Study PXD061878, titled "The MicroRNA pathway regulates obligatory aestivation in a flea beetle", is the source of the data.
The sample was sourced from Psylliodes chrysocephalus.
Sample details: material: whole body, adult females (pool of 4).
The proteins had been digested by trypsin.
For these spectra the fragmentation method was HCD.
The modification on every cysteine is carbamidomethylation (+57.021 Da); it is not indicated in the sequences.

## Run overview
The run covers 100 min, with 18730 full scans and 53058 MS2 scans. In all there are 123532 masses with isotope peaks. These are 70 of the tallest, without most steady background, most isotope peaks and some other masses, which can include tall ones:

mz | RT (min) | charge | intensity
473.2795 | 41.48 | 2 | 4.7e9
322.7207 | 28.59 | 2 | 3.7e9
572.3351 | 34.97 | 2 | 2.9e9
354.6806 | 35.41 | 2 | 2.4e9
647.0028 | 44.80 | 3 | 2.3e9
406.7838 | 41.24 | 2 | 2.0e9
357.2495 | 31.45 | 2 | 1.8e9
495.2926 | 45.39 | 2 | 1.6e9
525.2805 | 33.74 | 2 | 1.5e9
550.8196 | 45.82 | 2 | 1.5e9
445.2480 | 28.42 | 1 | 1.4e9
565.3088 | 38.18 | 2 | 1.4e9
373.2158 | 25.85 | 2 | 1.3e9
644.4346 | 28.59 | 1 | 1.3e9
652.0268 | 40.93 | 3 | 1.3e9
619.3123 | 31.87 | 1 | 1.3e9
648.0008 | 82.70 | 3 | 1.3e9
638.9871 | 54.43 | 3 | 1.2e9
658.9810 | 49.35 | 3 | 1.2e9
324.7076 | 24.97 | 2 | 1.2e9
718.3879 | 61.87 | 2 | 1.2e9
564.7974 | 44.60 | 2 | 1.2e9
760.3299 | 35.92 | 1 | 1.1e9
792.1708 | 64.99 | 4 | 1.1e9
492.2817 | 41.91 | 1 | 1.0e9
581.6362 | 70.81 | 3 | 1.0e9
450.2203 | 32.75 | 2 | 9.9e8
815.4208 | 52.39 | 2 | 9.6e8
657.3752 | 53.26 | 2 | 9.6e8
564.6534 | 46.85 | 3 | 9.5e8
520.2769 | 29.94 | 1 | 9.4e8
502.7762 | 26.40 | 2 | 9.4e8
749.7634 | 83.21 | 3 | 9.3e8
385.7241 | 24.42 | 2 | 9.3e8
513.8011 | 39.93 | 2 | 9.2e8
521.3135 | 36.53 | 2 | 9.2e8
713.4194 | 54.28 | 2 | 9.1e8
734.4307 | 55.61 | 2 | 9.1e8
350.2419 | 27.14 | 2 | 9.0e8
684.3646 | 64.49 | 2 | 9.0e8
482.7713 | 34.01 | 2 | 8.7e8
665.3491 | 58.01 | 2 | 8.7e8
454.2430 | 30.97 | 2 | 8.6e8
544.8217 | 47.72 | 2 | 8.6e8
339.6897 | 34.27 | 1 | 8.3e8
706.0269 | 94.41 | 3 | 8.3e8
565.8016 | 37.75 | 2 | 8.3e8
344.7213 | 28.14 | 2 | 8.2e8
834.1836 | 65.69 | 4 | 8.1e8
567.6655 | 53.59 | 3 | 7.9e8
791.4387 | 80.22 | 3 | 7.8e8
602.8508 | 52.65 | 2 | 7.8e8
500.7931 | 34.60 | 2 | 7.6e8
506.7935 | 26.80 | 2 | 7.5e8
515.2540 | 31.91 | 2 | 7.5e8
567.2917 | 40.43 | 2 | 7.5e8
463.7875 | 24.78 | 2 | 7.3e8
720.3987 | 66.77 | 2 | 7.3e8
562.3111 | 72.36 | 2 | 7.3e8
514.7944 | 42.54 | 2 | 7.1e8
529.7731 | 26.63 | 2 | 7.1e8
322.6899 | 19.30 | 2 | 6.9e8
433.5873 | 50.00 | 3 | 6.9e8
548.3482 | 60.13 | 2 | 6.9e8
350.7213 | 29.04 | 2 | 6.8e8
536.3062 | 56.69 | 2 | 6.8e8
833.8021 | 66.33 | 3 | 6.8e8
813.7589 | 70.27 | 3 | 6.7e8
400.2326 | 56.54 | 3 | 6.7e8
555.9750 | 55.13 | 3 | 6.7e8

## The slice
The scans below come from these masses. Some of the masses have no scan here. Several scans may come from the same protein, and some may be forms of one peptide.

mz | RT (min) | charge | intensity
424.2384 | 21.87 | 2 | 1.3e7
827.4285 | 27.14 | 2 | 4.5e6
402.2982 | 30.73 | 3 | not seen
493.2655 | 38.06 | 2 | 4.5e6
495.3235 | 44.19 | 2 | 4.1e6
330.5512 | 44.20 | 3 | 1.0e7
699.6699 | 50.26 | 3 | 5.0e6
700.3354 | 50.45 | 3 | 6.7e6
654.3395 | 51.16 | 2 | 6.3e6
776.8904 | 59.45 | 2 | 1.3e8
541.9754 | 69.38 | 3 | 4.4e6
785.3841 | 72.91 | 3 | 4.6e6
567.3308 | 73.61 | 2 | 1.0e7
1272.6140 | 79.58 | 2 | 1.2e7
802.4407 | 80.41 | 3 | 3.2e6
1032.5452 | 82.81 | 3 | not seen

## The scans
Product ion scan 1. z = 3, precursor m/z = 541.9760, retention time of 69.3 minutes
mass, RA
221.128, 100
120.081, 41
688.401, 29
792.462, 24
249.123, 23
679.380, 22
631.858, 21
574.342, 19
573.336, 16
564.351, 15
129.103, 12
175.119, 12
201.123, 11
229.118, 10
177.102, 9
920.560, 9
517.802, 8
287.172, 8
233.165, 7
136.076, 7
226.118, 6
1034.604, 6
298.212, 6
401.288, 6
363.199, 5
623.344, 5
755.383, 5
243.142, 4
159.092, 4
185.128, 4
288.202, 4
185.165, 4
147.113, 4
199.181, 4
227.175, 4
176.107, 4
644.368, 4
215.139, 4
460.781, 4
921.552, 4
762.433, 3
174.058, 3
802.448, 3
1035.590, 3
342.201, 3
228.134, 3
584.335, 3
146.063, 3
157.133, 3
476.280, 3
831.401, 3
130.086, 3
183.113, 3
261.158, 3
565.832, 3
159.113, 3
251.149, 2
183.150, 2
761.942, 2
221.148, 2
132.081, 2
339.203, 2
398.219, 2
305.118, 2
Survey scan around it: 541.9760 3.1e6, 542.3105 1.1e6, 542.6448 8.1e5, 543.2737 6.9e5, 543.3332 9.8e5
Fragment matches: [(175.119, "y1"), (288.202, "y2"), (401.288, "y3"), (564.351, "y4"), (679.380, "y5"), (792.462, "y6"), (920.560, "y7"), (460.781, "y7++"), (1034.604, "y8"), (517.802, "y8++"), (574.342, "y9++"), (631.858, "y10++"), (688.401, "y11++"), (761.942, "y12++"), (249.123, "b2"), (565.832, "y9-NH3++"), (623.344, "y10-NH3++"), (221.128, "a2"), (199.181, "int(II-CO)"), (201.123, "int(LD-CO)"), (227.175, "int(II)"), (228.134, "int(LN)"), (229.118, "int(LD)"), (233.165, "int(FL-CO)"), (261.158, "int(FL)"), (342.201, "int(LDL)"), (120.081, "immonium F"), (136.076, "immonium Y")]
First choice: TFLDLNKLDYIIR
Posterior probability: 99%
Source protein: Serine/threonine-protein phosphatase 5 (PSYICH_LOCUS11045, A0A9P0D7Q7)

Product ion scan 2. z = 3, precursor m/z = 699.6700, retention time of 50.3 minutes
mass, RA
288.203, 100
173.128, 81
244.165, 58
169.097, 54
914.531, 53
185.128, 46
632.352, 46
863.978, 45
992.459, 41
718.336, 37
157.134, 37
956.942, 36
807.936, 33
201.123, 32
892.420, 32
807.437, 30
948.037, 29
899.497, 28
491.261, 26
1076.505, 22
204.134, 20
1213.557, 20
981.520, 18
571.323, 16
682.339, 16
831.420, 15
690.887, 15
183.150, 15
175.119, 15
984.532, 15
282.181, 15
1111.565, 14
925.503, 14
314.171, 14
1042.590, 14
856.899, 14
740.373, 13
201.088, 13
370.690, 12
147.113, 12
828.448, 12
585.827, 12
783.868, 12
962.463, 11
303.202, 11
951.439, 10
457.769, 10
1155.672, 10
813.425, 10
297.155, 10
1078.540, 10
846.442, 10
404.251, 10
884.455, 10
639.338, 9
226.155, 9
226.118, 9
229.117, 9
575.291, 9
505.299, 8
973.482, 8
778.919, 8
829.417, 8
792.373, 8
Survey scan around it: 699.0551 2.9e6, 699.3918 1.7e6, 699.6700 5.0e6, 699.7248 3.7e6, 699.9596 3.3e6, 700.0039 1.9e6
Fragment matches: [(175.119, "y1"), (288.203, "y2"), (718.336, "y6"), (831.420, "y7"), (962.463, "y8"), (1076.505, "y9"), (1213.557, "y10"), (792.373, "y13++"), (856.899, "y14++"), (892.420, "y15++"), (956.942, "y16++"), (992.459, "y17++"), (185.128, "b2"), (314.171, "b3"), (783.868, "y13-NH3++"), (157.134, "a2")]
First choice: IAEAEQELHNMLGEEDLR
Posterior probability: 99%
Source protein: ADP-ribosylation factor (PSYICH_LOCUS8287, A0A9P0GF68)

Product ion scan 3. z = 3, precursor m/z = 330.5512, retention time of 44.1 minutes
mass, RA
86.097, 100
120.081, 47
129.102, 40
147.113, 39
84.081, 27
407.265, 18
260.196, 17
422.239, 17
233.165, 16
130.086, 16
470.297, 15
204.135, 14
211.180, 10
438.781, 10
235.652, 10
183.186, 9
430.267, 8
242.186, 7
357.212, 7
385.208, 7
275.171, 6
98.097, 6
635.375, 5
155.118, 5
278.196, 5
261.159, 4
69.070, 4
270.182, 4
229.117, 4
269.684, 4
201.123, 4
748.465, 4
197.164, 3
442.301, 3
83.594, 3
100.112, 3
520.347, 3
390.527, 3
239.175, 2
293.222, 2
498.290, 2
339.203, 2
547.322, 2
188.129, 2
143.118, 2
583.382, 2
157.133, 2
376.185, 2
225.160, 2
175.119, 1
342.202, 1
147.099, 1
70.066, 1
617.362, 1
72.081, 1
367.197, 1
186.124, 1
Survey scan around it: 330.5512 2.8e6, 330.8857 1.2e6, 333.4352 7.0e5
Fragment matches: [(147.113, "y1"), (260.196, "y2"), (407.265, "y3"), (204.135, "y3++"), (520.347, "y4"), (635.375, "y5"), (748.465, "y6"), (438.781, "y7++"), (242.186, "b2"), (470.297, "b4"), (235.652, "b4++"), (583.382, "b5"), (129.102, "y1-H2O"), (130.086, "y1-NH3"), (617.362, "y5-H2O"), (430.267, "y7-NH3++"), (225.160, "b2-NH3"), (357.212, "b6-NH3++"), (442.301, "a4"), (201.123, "int(LD-CO)"), (229.117, "int(LD)"), (233.165, "int(IF-CO)"), (261.159, "int(IF)"), (342.202, "int(LDI)"), (376.185, "int(DIF)"), (84.081, "immonium K-NH3"), (86.097, "immonium L/I"), (120.081, "immonium F")]
First choice: IKLDIFIK
Posterior probability: 99%
Source protein: MIP18 family-like domain-containing protein (PSYICH_LOCUS11761, A0A9P0D0W6)

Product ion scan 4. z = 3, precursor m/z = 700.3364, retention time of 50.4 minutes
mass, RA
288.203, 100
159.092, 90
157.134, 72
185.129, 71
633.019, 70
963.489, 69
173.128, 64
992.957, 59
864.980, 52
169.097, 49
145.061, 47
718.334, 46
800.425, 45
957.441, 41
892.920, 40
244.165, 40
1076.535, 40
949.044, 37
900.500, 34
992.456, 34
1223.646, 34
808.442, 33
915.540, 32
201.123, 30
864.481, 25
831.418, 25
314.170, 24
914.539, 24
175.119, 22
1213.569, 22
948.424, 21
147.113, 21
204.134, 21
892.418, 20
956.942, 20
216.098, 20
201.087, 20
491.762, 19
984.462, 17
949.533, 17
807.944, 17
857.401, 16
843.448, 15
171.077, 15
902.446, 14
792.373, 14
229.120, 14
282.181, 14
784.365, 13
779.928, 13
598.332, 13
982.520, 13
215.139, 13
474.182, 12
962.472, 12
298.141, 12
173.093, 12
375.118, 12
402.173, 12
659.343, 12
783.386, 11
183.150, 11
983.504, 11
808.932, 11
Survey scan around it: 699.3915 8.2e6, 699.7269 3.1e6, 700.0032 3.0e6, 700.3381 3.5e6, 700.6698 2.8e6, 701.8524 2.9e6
Fragment matches: [(175.119, "y1"), (288.203, "y2"), (718.334, "y6"), (831.418, "y7"), (962.472, "y8"), (1213.569, "y10"), (792.373, "y13++"), (892.418, "y15++"), (956.942, "y16++"), (992.456, "y17++"), (185.129, "b2"), (314.170, "b3"), (783.386, "y13-H2O++"), (948.424, "y16-NH3++"), (157.134, "a2"), (892.920, "y15++ iso1"), (957.441, "y16++ iso1"), (992.957, "y17++ iso1")]
First choice: IAEAEQELHNMLGEEDLR picked at isotope +2
Posterior probability: 99%
Source protein: ADP-ribosylation factor (PSYICH_LOCUS8287, A0A9P0GF68)

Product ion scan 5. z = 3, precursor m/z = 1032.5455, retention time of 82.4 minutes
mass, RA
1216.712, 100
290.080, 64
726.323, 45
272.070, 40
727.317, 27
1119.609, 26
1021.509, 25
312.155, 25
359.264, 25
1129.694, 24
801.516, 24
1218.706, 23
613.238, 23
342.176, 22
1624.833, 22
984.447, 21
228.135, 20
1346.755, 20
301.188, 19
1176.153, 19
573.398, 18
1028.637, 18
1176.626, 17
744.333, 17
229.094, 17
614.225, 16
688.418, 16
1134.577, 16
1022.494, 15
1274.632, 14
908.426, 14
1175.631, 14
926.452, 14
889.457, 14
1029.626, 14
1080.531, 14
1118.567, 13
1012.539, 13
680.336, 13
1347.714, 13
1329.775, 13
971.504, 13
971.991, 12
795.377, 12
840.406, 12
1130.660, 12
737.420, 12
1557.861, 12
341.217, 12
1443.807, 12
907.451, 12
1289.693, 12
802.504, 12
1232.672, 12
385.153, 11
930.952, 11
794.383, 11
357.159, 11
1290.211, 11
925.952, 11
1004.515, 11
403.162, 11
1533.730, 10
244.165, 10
Fragment matches: [(359.264, "y3"), (573.398, "y5"), (688.418, "y6"), (801.516, "y7"), (1028.637, "y9"), (1129.694, "y10"), (1216.712, "y11"), (1329.775, "y12"), (1557.861, "y14"), (1012.539, "y18++"), (1119.609, "y20++"), (1176.153, "y21++"), (1232.672, "y22++"), (1289.693, "y23++"), (1346.755, "y24++"), (290.080, "b2"), (403.162, "b3"), (744.333, "b6"), (272.070, "b2-H2O"), (385.153, "b3-H2O"), (613.238, "b5-H2O"), (614.225, "b5-NH3"), (726.323, "b6-H2O"), (727.317, "b6-NH3"), (840.406, "b7-NH3"), (930.952, "b16-H2O++"), (228.135, "int(IN)"), (229.094, "int(NN)"), (341.217, "int(NLI)"), (342.176, "int(INN)")]
First choice: ECINNLIN[Deamidated]VHSEINNISTNLLDTILVK picked at isotope +1
Posterior probability: 75%
Other possibilities: ECINNLINVHSEIN[Deamidated]NISTNLLDTILVK picked at isotope +1 5%; ECINNLINVHSEINN[Deamidated]ISTNLLDTILVK picked at isotope +1 5%
Source protein: Exocyst complex component 2 (PSYICH_LOCUS10558, A0A9P0GGP5)

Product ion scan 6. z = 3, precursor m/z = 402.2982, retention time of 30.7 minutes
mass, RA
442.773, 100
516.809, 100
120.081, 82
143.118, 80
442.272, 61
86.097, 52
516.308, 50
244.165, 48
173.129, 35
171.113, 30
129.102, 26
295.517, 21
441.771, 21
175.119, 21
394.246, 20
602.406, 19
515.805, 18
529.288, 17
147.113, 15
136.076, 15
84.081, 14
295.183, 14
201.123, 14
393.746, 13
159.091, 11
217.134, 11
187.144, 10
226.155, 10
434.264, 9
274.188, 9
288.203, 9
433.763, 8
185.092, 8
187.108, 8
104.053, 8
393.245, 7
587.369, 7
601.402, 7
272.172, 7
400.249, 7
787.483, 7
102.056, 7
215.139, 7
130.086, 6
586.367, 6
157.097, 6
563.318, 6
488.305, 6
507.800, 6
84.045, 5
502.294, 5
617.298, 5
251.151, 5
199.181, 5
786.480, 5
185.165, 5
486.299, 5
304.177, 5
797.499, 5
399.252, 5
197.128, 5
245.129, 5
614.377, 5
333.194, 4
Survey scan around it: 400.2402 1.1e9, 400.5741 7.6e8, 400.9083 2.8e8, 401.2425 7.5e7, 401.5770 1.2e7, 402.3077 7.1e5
Fragment matches: no ion series assigned
First choice: no reliable match

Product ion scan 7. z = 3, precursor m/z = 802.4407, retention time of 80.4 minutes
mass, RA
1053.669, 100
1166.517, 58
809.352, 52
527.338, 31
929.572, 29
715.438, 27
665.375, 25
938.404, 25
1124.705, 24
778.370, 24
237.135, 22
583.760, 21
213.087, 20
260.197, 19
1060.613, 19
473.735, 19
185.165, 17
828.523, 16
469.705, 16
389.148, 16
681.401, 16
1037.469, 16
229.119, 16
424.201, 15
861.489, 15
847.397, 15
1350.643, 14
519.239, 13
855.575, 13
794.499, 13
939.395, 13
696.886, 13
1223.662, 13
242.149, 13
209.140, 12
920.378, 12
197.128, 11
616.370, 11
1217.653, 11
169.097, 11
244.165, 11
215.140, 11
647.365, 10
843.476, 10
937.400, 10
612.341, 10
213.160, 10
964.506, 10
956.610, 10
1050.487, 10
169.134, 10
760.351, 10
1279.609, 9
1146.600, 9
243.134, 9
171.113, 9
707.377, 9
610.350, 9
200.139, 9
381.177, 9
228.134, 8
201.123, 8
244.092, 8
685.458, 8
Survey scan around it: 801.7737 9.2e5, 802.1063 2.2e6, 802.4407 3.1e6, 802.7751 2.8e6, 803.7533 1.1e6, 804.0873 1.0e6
Fragment matches: [(260.197, "y2"), (616.370, "y5"), (715.438, "y6"), (828.523, "y7"), (929.572, "y8"), (1060.613, "y9"), (861.489, "b8"), (1217.653, "b12"), (707.377, "y13-H2O++"), (843.476, "b8-H2O")]
First choice: EALTHIPVLDGAQMTLVQDILK
Posterior probability: 90%
Source protein: Exocyst complex component 2 (PSYICH_LOCUS10558, A0A9P0GGP5)

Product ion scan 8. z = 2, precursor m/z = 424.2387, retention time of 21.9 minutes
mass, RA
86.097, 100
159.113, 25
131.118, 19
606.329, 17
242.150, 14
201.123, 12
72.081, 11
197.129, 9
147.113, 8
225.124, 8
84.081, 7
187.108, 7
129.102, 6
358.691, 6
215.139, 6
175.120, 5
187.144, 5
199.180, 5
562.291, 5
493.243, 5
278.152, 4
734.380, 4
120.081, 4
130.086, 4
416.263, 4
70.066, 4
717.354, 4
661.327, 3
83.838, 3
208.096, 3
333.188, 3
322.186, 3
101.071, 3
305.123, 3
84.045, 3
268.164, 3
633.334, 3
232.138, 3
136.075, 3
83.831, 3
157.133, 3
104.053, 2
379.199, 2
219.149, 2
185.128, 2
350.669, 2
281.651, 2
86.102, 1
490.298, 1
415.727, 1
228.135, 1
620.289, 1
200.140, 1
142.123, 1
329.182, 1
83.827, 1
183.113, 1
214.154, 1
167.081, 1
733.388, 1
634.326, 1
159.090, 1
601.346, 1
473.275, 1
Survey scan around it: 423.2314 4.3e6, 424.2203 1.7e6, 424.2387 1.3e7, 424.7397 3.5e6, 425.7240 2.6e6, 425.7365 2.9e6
Fragment matches: [(147.113, "y1"), (278.152, "y2"), (379.199, "y3"), (493.243, "y4"), (606.329, "y5"), (734.380, "y6"), (242.150, "b2"), (129.102, "y1-H2O"), (130.086, "y1-NH3"), (717.354, "y6-NH3"), (358.691, "y6-H2O++"), (225.124, "b2-NH3"), (214.154, "a2"), (415.727, "precursor-NH3++"), (200.140, "int(LN-CO)"), (228.135, "int(LN)"), (329.182, "int(LNT)"), (84.045, "immonium Q-NH3"), (84.081, "immonium K-NH3"), (86.097, "immonium L/I"), (101.071, "immonium Q"), (104.053, "immonium M")]
First choice: LQLNTMK
Posterior probability: 99%
Source protein: ADP-ribosylation factor (PSYICH_LOCUS8287, A0A9P0GF68)

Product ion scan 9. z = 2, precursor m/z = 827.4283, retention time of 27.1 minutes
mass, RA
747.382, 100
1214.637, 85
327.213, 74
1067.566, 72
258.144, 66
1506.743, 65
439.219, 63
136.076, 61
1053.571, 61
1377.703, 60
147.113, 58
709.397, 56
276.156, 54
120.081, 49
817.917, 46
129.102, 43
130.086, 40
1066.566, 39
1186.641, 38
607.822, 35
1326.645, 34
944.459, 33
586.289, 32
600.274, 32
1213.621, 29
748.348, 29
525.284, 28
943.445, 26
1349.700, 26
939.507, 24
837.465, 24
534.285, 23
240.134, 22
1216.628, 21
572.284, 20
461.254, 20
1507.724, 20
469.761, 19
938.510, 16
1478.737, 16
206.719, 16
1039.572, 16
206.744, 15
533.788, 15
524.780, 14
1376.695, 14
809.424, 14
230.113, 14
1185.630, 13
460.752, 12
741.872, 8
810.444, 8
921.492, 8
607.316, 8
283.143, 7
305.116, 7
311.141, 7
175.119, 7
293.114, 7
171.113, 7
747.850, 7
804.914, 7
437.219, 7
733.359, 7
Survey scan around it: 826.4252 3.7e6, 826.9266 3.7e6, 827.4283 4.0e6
Fragment matches: no ion series assigned
First choice: not identified
Several fragments fit a peptide of similar m/z: AVRPIGDGATQFYEK (2+), giving y1 147.113, b2 171.113, y2 276.156, b3 327.213, y3 439.219, y4 586.289, b7 709.397, b10 938.510, b11 1066.566, b13 1376.695

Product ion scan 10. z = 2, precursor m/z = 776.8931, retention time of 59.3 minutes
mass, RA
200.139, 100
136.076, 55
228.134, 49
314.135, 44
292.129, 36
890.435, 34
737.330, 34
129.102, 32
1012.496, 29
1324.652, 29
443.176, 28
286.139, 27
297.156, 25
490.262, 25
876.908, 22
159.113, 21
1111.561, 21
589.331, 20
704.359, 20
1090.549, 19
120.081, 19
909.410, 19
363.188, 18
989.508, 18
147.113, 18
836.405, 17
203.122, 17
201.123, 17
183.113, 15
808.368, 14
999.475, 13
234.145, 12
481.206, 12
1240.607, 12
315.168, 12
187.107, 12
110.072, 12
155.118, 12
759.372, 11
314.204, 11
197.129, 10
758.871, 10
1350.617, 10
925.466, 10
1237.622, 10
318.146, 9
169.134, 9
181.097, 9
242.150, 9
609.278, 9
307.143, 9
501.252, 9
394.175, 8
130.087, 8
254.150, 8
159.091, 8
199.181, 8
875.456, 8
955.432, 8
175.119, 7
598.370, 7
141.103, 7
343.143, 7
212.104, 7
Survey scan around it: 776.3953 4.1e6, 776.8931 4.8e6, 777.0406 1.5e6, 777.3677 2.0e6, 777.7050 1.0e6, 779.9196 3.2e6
Fragment matches: [(147.113, "y1"), (490.262, "y5"), (589.331, "y6"), (704.359, "y7"), (890.435, "y8"), (989.508, "y9"), (1090.549, "y10"), (1237.622, "y11"), (1324.652, "y12"), (228.134, "b2"), (315.168, "b3"), (129.102, "y1-H2O"), (130.087, "y1-NH3"), (297.156, "b3-H2O"), (200.139, "a2"), (120.081, "immonium F"), (159.091, "immonium W")]
First choice: NISFTVWDVGGQTK picked at isotope +1
Posterior probability: 99%
Source protein: ADP-ribosylation factor (PSYICH_LOCUS8287, A0A9P0GF68)

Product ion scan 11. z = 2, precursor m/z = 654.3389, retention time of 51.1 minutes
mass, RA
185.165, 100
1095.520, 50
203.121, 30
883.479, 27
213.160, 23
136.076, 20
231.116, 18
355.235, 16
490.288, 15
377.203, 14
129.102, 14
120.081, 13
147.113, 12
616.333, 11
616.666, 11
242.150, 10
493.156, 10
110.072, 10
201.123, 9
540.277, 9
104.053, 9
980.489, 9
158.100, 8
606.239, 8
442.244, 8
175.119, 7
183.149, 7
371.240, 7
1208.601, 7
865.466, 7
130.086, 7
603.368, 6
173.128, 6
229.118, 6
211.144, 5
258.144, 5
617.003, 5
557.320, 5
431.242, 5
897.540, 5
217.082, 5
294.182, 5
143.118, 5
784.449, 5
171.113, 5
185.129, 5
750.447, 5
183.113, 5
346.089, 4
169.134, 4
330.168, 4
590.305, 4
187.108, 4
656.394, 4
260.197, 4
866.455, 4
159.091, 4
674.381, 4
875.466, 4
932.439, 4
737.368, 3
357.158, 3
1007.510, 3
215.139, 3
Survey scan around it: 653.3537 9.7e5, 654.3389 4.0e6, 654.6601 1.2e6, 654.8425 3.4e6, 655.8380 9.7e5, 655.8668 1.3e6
Fragment matches: [(147.113, "y1"), (377.203, "y3"), (490.288, "y4"), (603.368, "y5"), (865.466, "y7"), (980.489, "y8"), (1095.520, "y9"), (1208.601, "y10"), (213.160, "b2"), (129.102, "y1-H2O"), (130.086, "y1-NH3"), (258.144, "y2-H2O"), (185.165, "a2"), (201.123, "int(ID-CO)"), (215.139, "int(LT)"), (229.118, "int(ID)"), (346.089, "int(DDD)"), (493.156, "int(DDDF)"), (120.081, "immonium F")]
First choice: VIDDDFILTEK
Posterior probability: 99%
Source protein: Protein kinase domain-containing protein (PSYICH_LOCUS1659, A0A9P0G3C9)

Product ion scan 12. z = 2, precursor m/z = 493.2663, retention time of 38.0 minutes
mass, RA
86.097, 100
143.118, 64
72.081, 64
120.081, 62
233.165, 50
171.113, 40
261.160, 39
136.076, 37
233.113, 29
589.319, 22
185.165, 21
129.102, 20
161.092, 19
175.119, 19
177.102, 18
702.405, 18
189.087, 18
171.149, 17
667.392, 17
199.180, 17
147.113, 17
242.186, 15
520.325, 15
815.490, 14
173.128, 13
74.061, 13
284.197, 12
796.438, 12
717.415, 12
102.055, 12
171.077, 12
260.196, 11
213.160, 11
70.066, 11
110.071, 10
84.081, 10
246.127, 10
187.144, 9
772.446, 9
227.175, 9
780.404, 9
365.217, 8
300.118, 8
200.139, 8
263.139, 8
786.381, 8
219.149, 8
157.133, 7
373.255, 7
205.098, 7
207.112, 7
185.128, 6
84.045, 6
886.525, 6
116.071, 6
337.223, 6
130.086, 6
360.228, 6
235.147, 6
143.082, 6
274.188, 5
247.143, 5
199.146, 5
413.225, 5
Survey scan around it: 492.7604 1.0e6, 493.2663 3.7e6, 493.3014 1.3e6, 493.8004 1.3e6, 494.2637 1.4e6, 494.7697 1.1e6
Fragment matches: [(175.119, "y1"), (274.188, "y2"), (373.255, "y3"), (520.325, "y4"), (667.392, "y5"), (796.438, "y6"), (189.087, "b2"), (171.077, "b2-H2O"), (300.118, "b3-H2O"), (74.061, "a1"), (161.092, "a2"), (72.081, "immonium V"), (84.045, "immonium E-H2O"), (102.055, "immonium E"), (120.081, "immonium F")]
First choice: TSEFFVVR picked at isotope +1
Posterior probability: 90%
Source protein: MIP18 family-like domain-containing protein (PSYICH_LOCUS11761, A0A9P0D0W6)

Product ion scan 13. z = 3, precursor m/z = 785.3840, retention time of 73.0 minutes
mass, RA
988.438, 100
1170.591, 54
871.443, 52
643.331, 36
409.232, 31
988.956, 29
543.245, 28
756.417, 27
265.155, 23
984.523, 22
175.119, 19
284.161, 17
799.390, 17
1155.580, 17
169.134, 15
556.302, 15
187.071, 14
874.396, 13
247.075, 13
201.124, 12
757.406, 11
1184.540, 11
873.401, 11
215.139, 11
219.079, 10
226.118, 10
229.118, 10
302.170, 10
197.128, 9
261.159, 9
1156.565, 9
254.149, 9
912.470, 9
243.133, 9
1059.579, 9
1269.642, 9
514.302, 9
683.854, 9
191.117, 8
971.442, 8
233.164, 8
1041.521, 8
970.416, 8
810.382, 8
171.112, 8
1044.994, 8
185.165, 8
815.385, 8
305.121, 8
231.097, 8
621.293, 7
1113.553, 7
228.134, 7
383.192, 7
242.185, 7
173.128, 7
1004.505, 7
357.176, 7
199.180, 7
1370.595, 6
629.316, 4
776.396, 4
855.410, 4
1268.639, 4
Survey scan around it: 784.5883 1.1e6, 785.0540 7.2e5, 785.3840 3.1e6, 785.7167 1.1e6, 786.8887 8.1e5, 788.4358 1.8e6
Fragment matches: [(175.119, "y1"), (409.232, "y3"), (556.302, "y4"), (643.331, "y5"), (756.417, "y6"), (871.443, "y7"), (984.523, "y8"), (1113.553, "y9"), (1170.591, "y10"), (1269.642, "y11"), (683.854, "y12++"), (514.302, "b4"), (873.401, "b7"), (988.438, "b8"), (543.245, "b9++"), (1184.540, "b10"), (621.293, "b11++"), (1370.595, "b12"), (970.416, "b8-H2O"), (169.134, "int(PV-CO)"), (173.128, "int(LS-CO)"), (187.071, "int(GE)"), (197.128, "int(PV)"), (201.124, "int(LS)"), (215.139, "int(EI-CO)"), (229.118, "int(ID)"), (242.185, "int(IK)"), (243.133, "int(EI)"), (254.149, "int(PVG)"), (383.192, "int(PVGE)")]
First choice: [Acetyl]-MIKVDEDDPVGEIDLSFPHR
Posterior probability: 99%
Source protein: Protein kinase domain-containing protein (PSYICH_LOCUS1659, A0A9P0G3C9)

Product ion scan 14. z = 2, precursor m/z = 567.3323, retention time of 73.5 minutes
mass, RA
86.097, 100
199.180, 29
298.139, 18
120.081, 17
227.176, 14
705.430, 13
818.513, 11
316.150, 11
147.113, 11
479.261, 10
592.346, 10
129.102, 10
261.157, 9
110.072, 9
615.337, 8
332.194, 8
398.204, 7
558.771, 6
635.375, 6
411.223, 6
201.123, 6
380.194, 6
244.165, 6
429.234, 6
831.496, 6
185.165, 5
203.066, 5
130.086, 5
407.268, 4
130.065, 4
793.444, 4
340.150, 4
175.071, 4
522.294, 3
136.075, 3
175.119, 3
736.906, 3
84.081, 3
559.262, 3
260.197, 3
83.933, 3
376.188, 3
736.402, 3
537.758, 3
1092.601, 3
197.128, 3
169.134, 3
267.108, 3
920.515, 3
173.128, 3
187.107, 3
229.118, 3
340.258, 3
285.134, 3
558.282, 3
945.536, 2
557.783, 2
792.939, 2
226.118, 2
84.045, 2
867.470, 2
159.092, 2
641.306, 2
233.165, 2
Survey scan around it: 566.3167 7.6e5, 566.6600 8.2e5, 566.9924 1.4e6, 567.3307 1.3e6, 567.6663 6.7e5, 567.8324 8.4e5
Fragment matches: [(147.113, "y1"), (261.157, "y2"), (332.194, "y3"), (479.261, "y4"), (592.346, "y5"), (705.430, "y6"), (818.513, "y7"), (203.066, "b2"), (316.150, "b3"), (429.234, "b4"), (129.102, "y1-H2O"), (130.086, "y1-NH3"), (298.139, "b3-H2O"), (411.223, "b4-H2O"), (175.071, "a2"), (173.128, "int(SI-CO)"), (201.123, "int(SI)"), (84.081, "immonium K-NH3"), (86.097, "immonium L/I"), (120.081, "immonium F")]
First choice: DSILLIFANK
Posterior probability: 99%
Source protein: ADP-ribosylation factor (PSYICH_LOCUS8287, A0A9P0GF68)
Likely also present: ILLEHFNPVLDFIK (3+), giving b2 227.176, y2 260.197, b3 340.258, y3 407.268, y4 522.294, y5 635.375, y7 831.496, b7 867.470, y8 945.536, y9 1092.601

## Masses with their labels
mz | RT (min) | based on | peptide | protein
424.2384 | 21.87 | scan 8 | LQLNTMK | ADP-ribosylation factor (A0A9P0GF68)
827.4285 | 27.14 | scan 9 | unknown | -
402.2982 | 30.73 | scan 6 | unknown | -
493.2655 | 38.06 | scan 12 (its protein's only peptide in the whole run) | TSEFFVVR picked at isotope +1 | MIP18 family-like domain-containing protein (A0A9P0D0W6) (rests on one peptide)
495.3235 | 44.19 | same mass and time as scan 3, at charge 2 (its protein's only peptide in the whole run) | IKLDIFIK | MIP18 family-like domain-containing protein (A0A9P0D0W6) (rests on one peptide)
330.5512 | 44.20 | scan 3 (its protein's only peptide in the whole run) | IKLDIFIK | MIP18 family-like domain-containing protein (A0A9P0D0W6) (rests on one peptide)
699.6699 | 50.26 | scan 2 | IAEAEQELHNMLGEEDLR | ADP-ribosylation factor (A0A9P0GF68)
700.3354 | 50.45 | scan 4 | IAEAEQELHNMLGEEDLR picked at isotope +2 | ADP-ribosylation factor (A0A9P0GF68)
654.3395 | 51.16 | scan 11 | VIDDDFILTEK | Protein kinase domain-containing protein (A0A9P0G3C9)
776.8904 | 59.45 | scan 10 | NISFTVWDVGGQTK picked at isotope +1 | ADP-ribosylation factor (A0A9P0GF68)
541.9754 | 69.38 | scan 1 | TFLDLNKLDYIIR | Serine/threonine-protein phosphatase 5 (A0A9P0D7Q7)
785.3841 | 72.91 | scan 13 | [Acetyl]-MIKVDEDDPVGEIDLSFPHR | Protein kinase domain-containing protein (A0A9P0G3C9)
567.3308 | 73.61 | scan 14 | DSILLIFANK | ADP-ribosylation factor (A0A9P0GF68)
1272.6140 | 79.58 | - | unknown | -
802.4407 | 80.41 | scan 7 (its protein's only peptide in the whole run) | EALTHIPVLDGAQMTLVQDILK | Exocyst complex component 2 (A0A9P0GGP5) (rests on one peptide)
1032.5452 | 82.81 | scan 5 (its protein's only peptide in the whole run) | ECINNLIN[Deamidated]VHSEINNISTNLLDTILVK picked at isotope +1 (uncertain) | Exocyst complex component 2 (A0A9P0GGP5) (rests on one peptide)

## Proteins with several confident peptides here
- Scans 2, 4, 8, 10 and 14: 4 peptides of ADP-ribosylation factor (PSYICH_LOCUS8287, A0A9P0GF68). These scans cover residues 60-73, 100-127 and 143-149 of its 179 residues.
- Scans 3 and 12: 2 peptides of MIP18 family-like domain-containing protein (PSYICH_LOCUS11761, A0A9P0D0W6). These scans cover residues 69-76 and 108-115 of its 157 residues.
- Scans 5 and 7: 2 peptides of Exocyst complex component 2 (PSYICH_LOCUS10558, A0A9P0GGP5). These scans cover residues 766-792 and 844-865 of its 881 residues.
- Scans 11 and 13: 2 peptides of Protein kinase domain-containing protein (PSYICH_LOCUS1659, A0A9P0G3C9). These scans cover residues 1-20 and 120-130 of its 596 residues.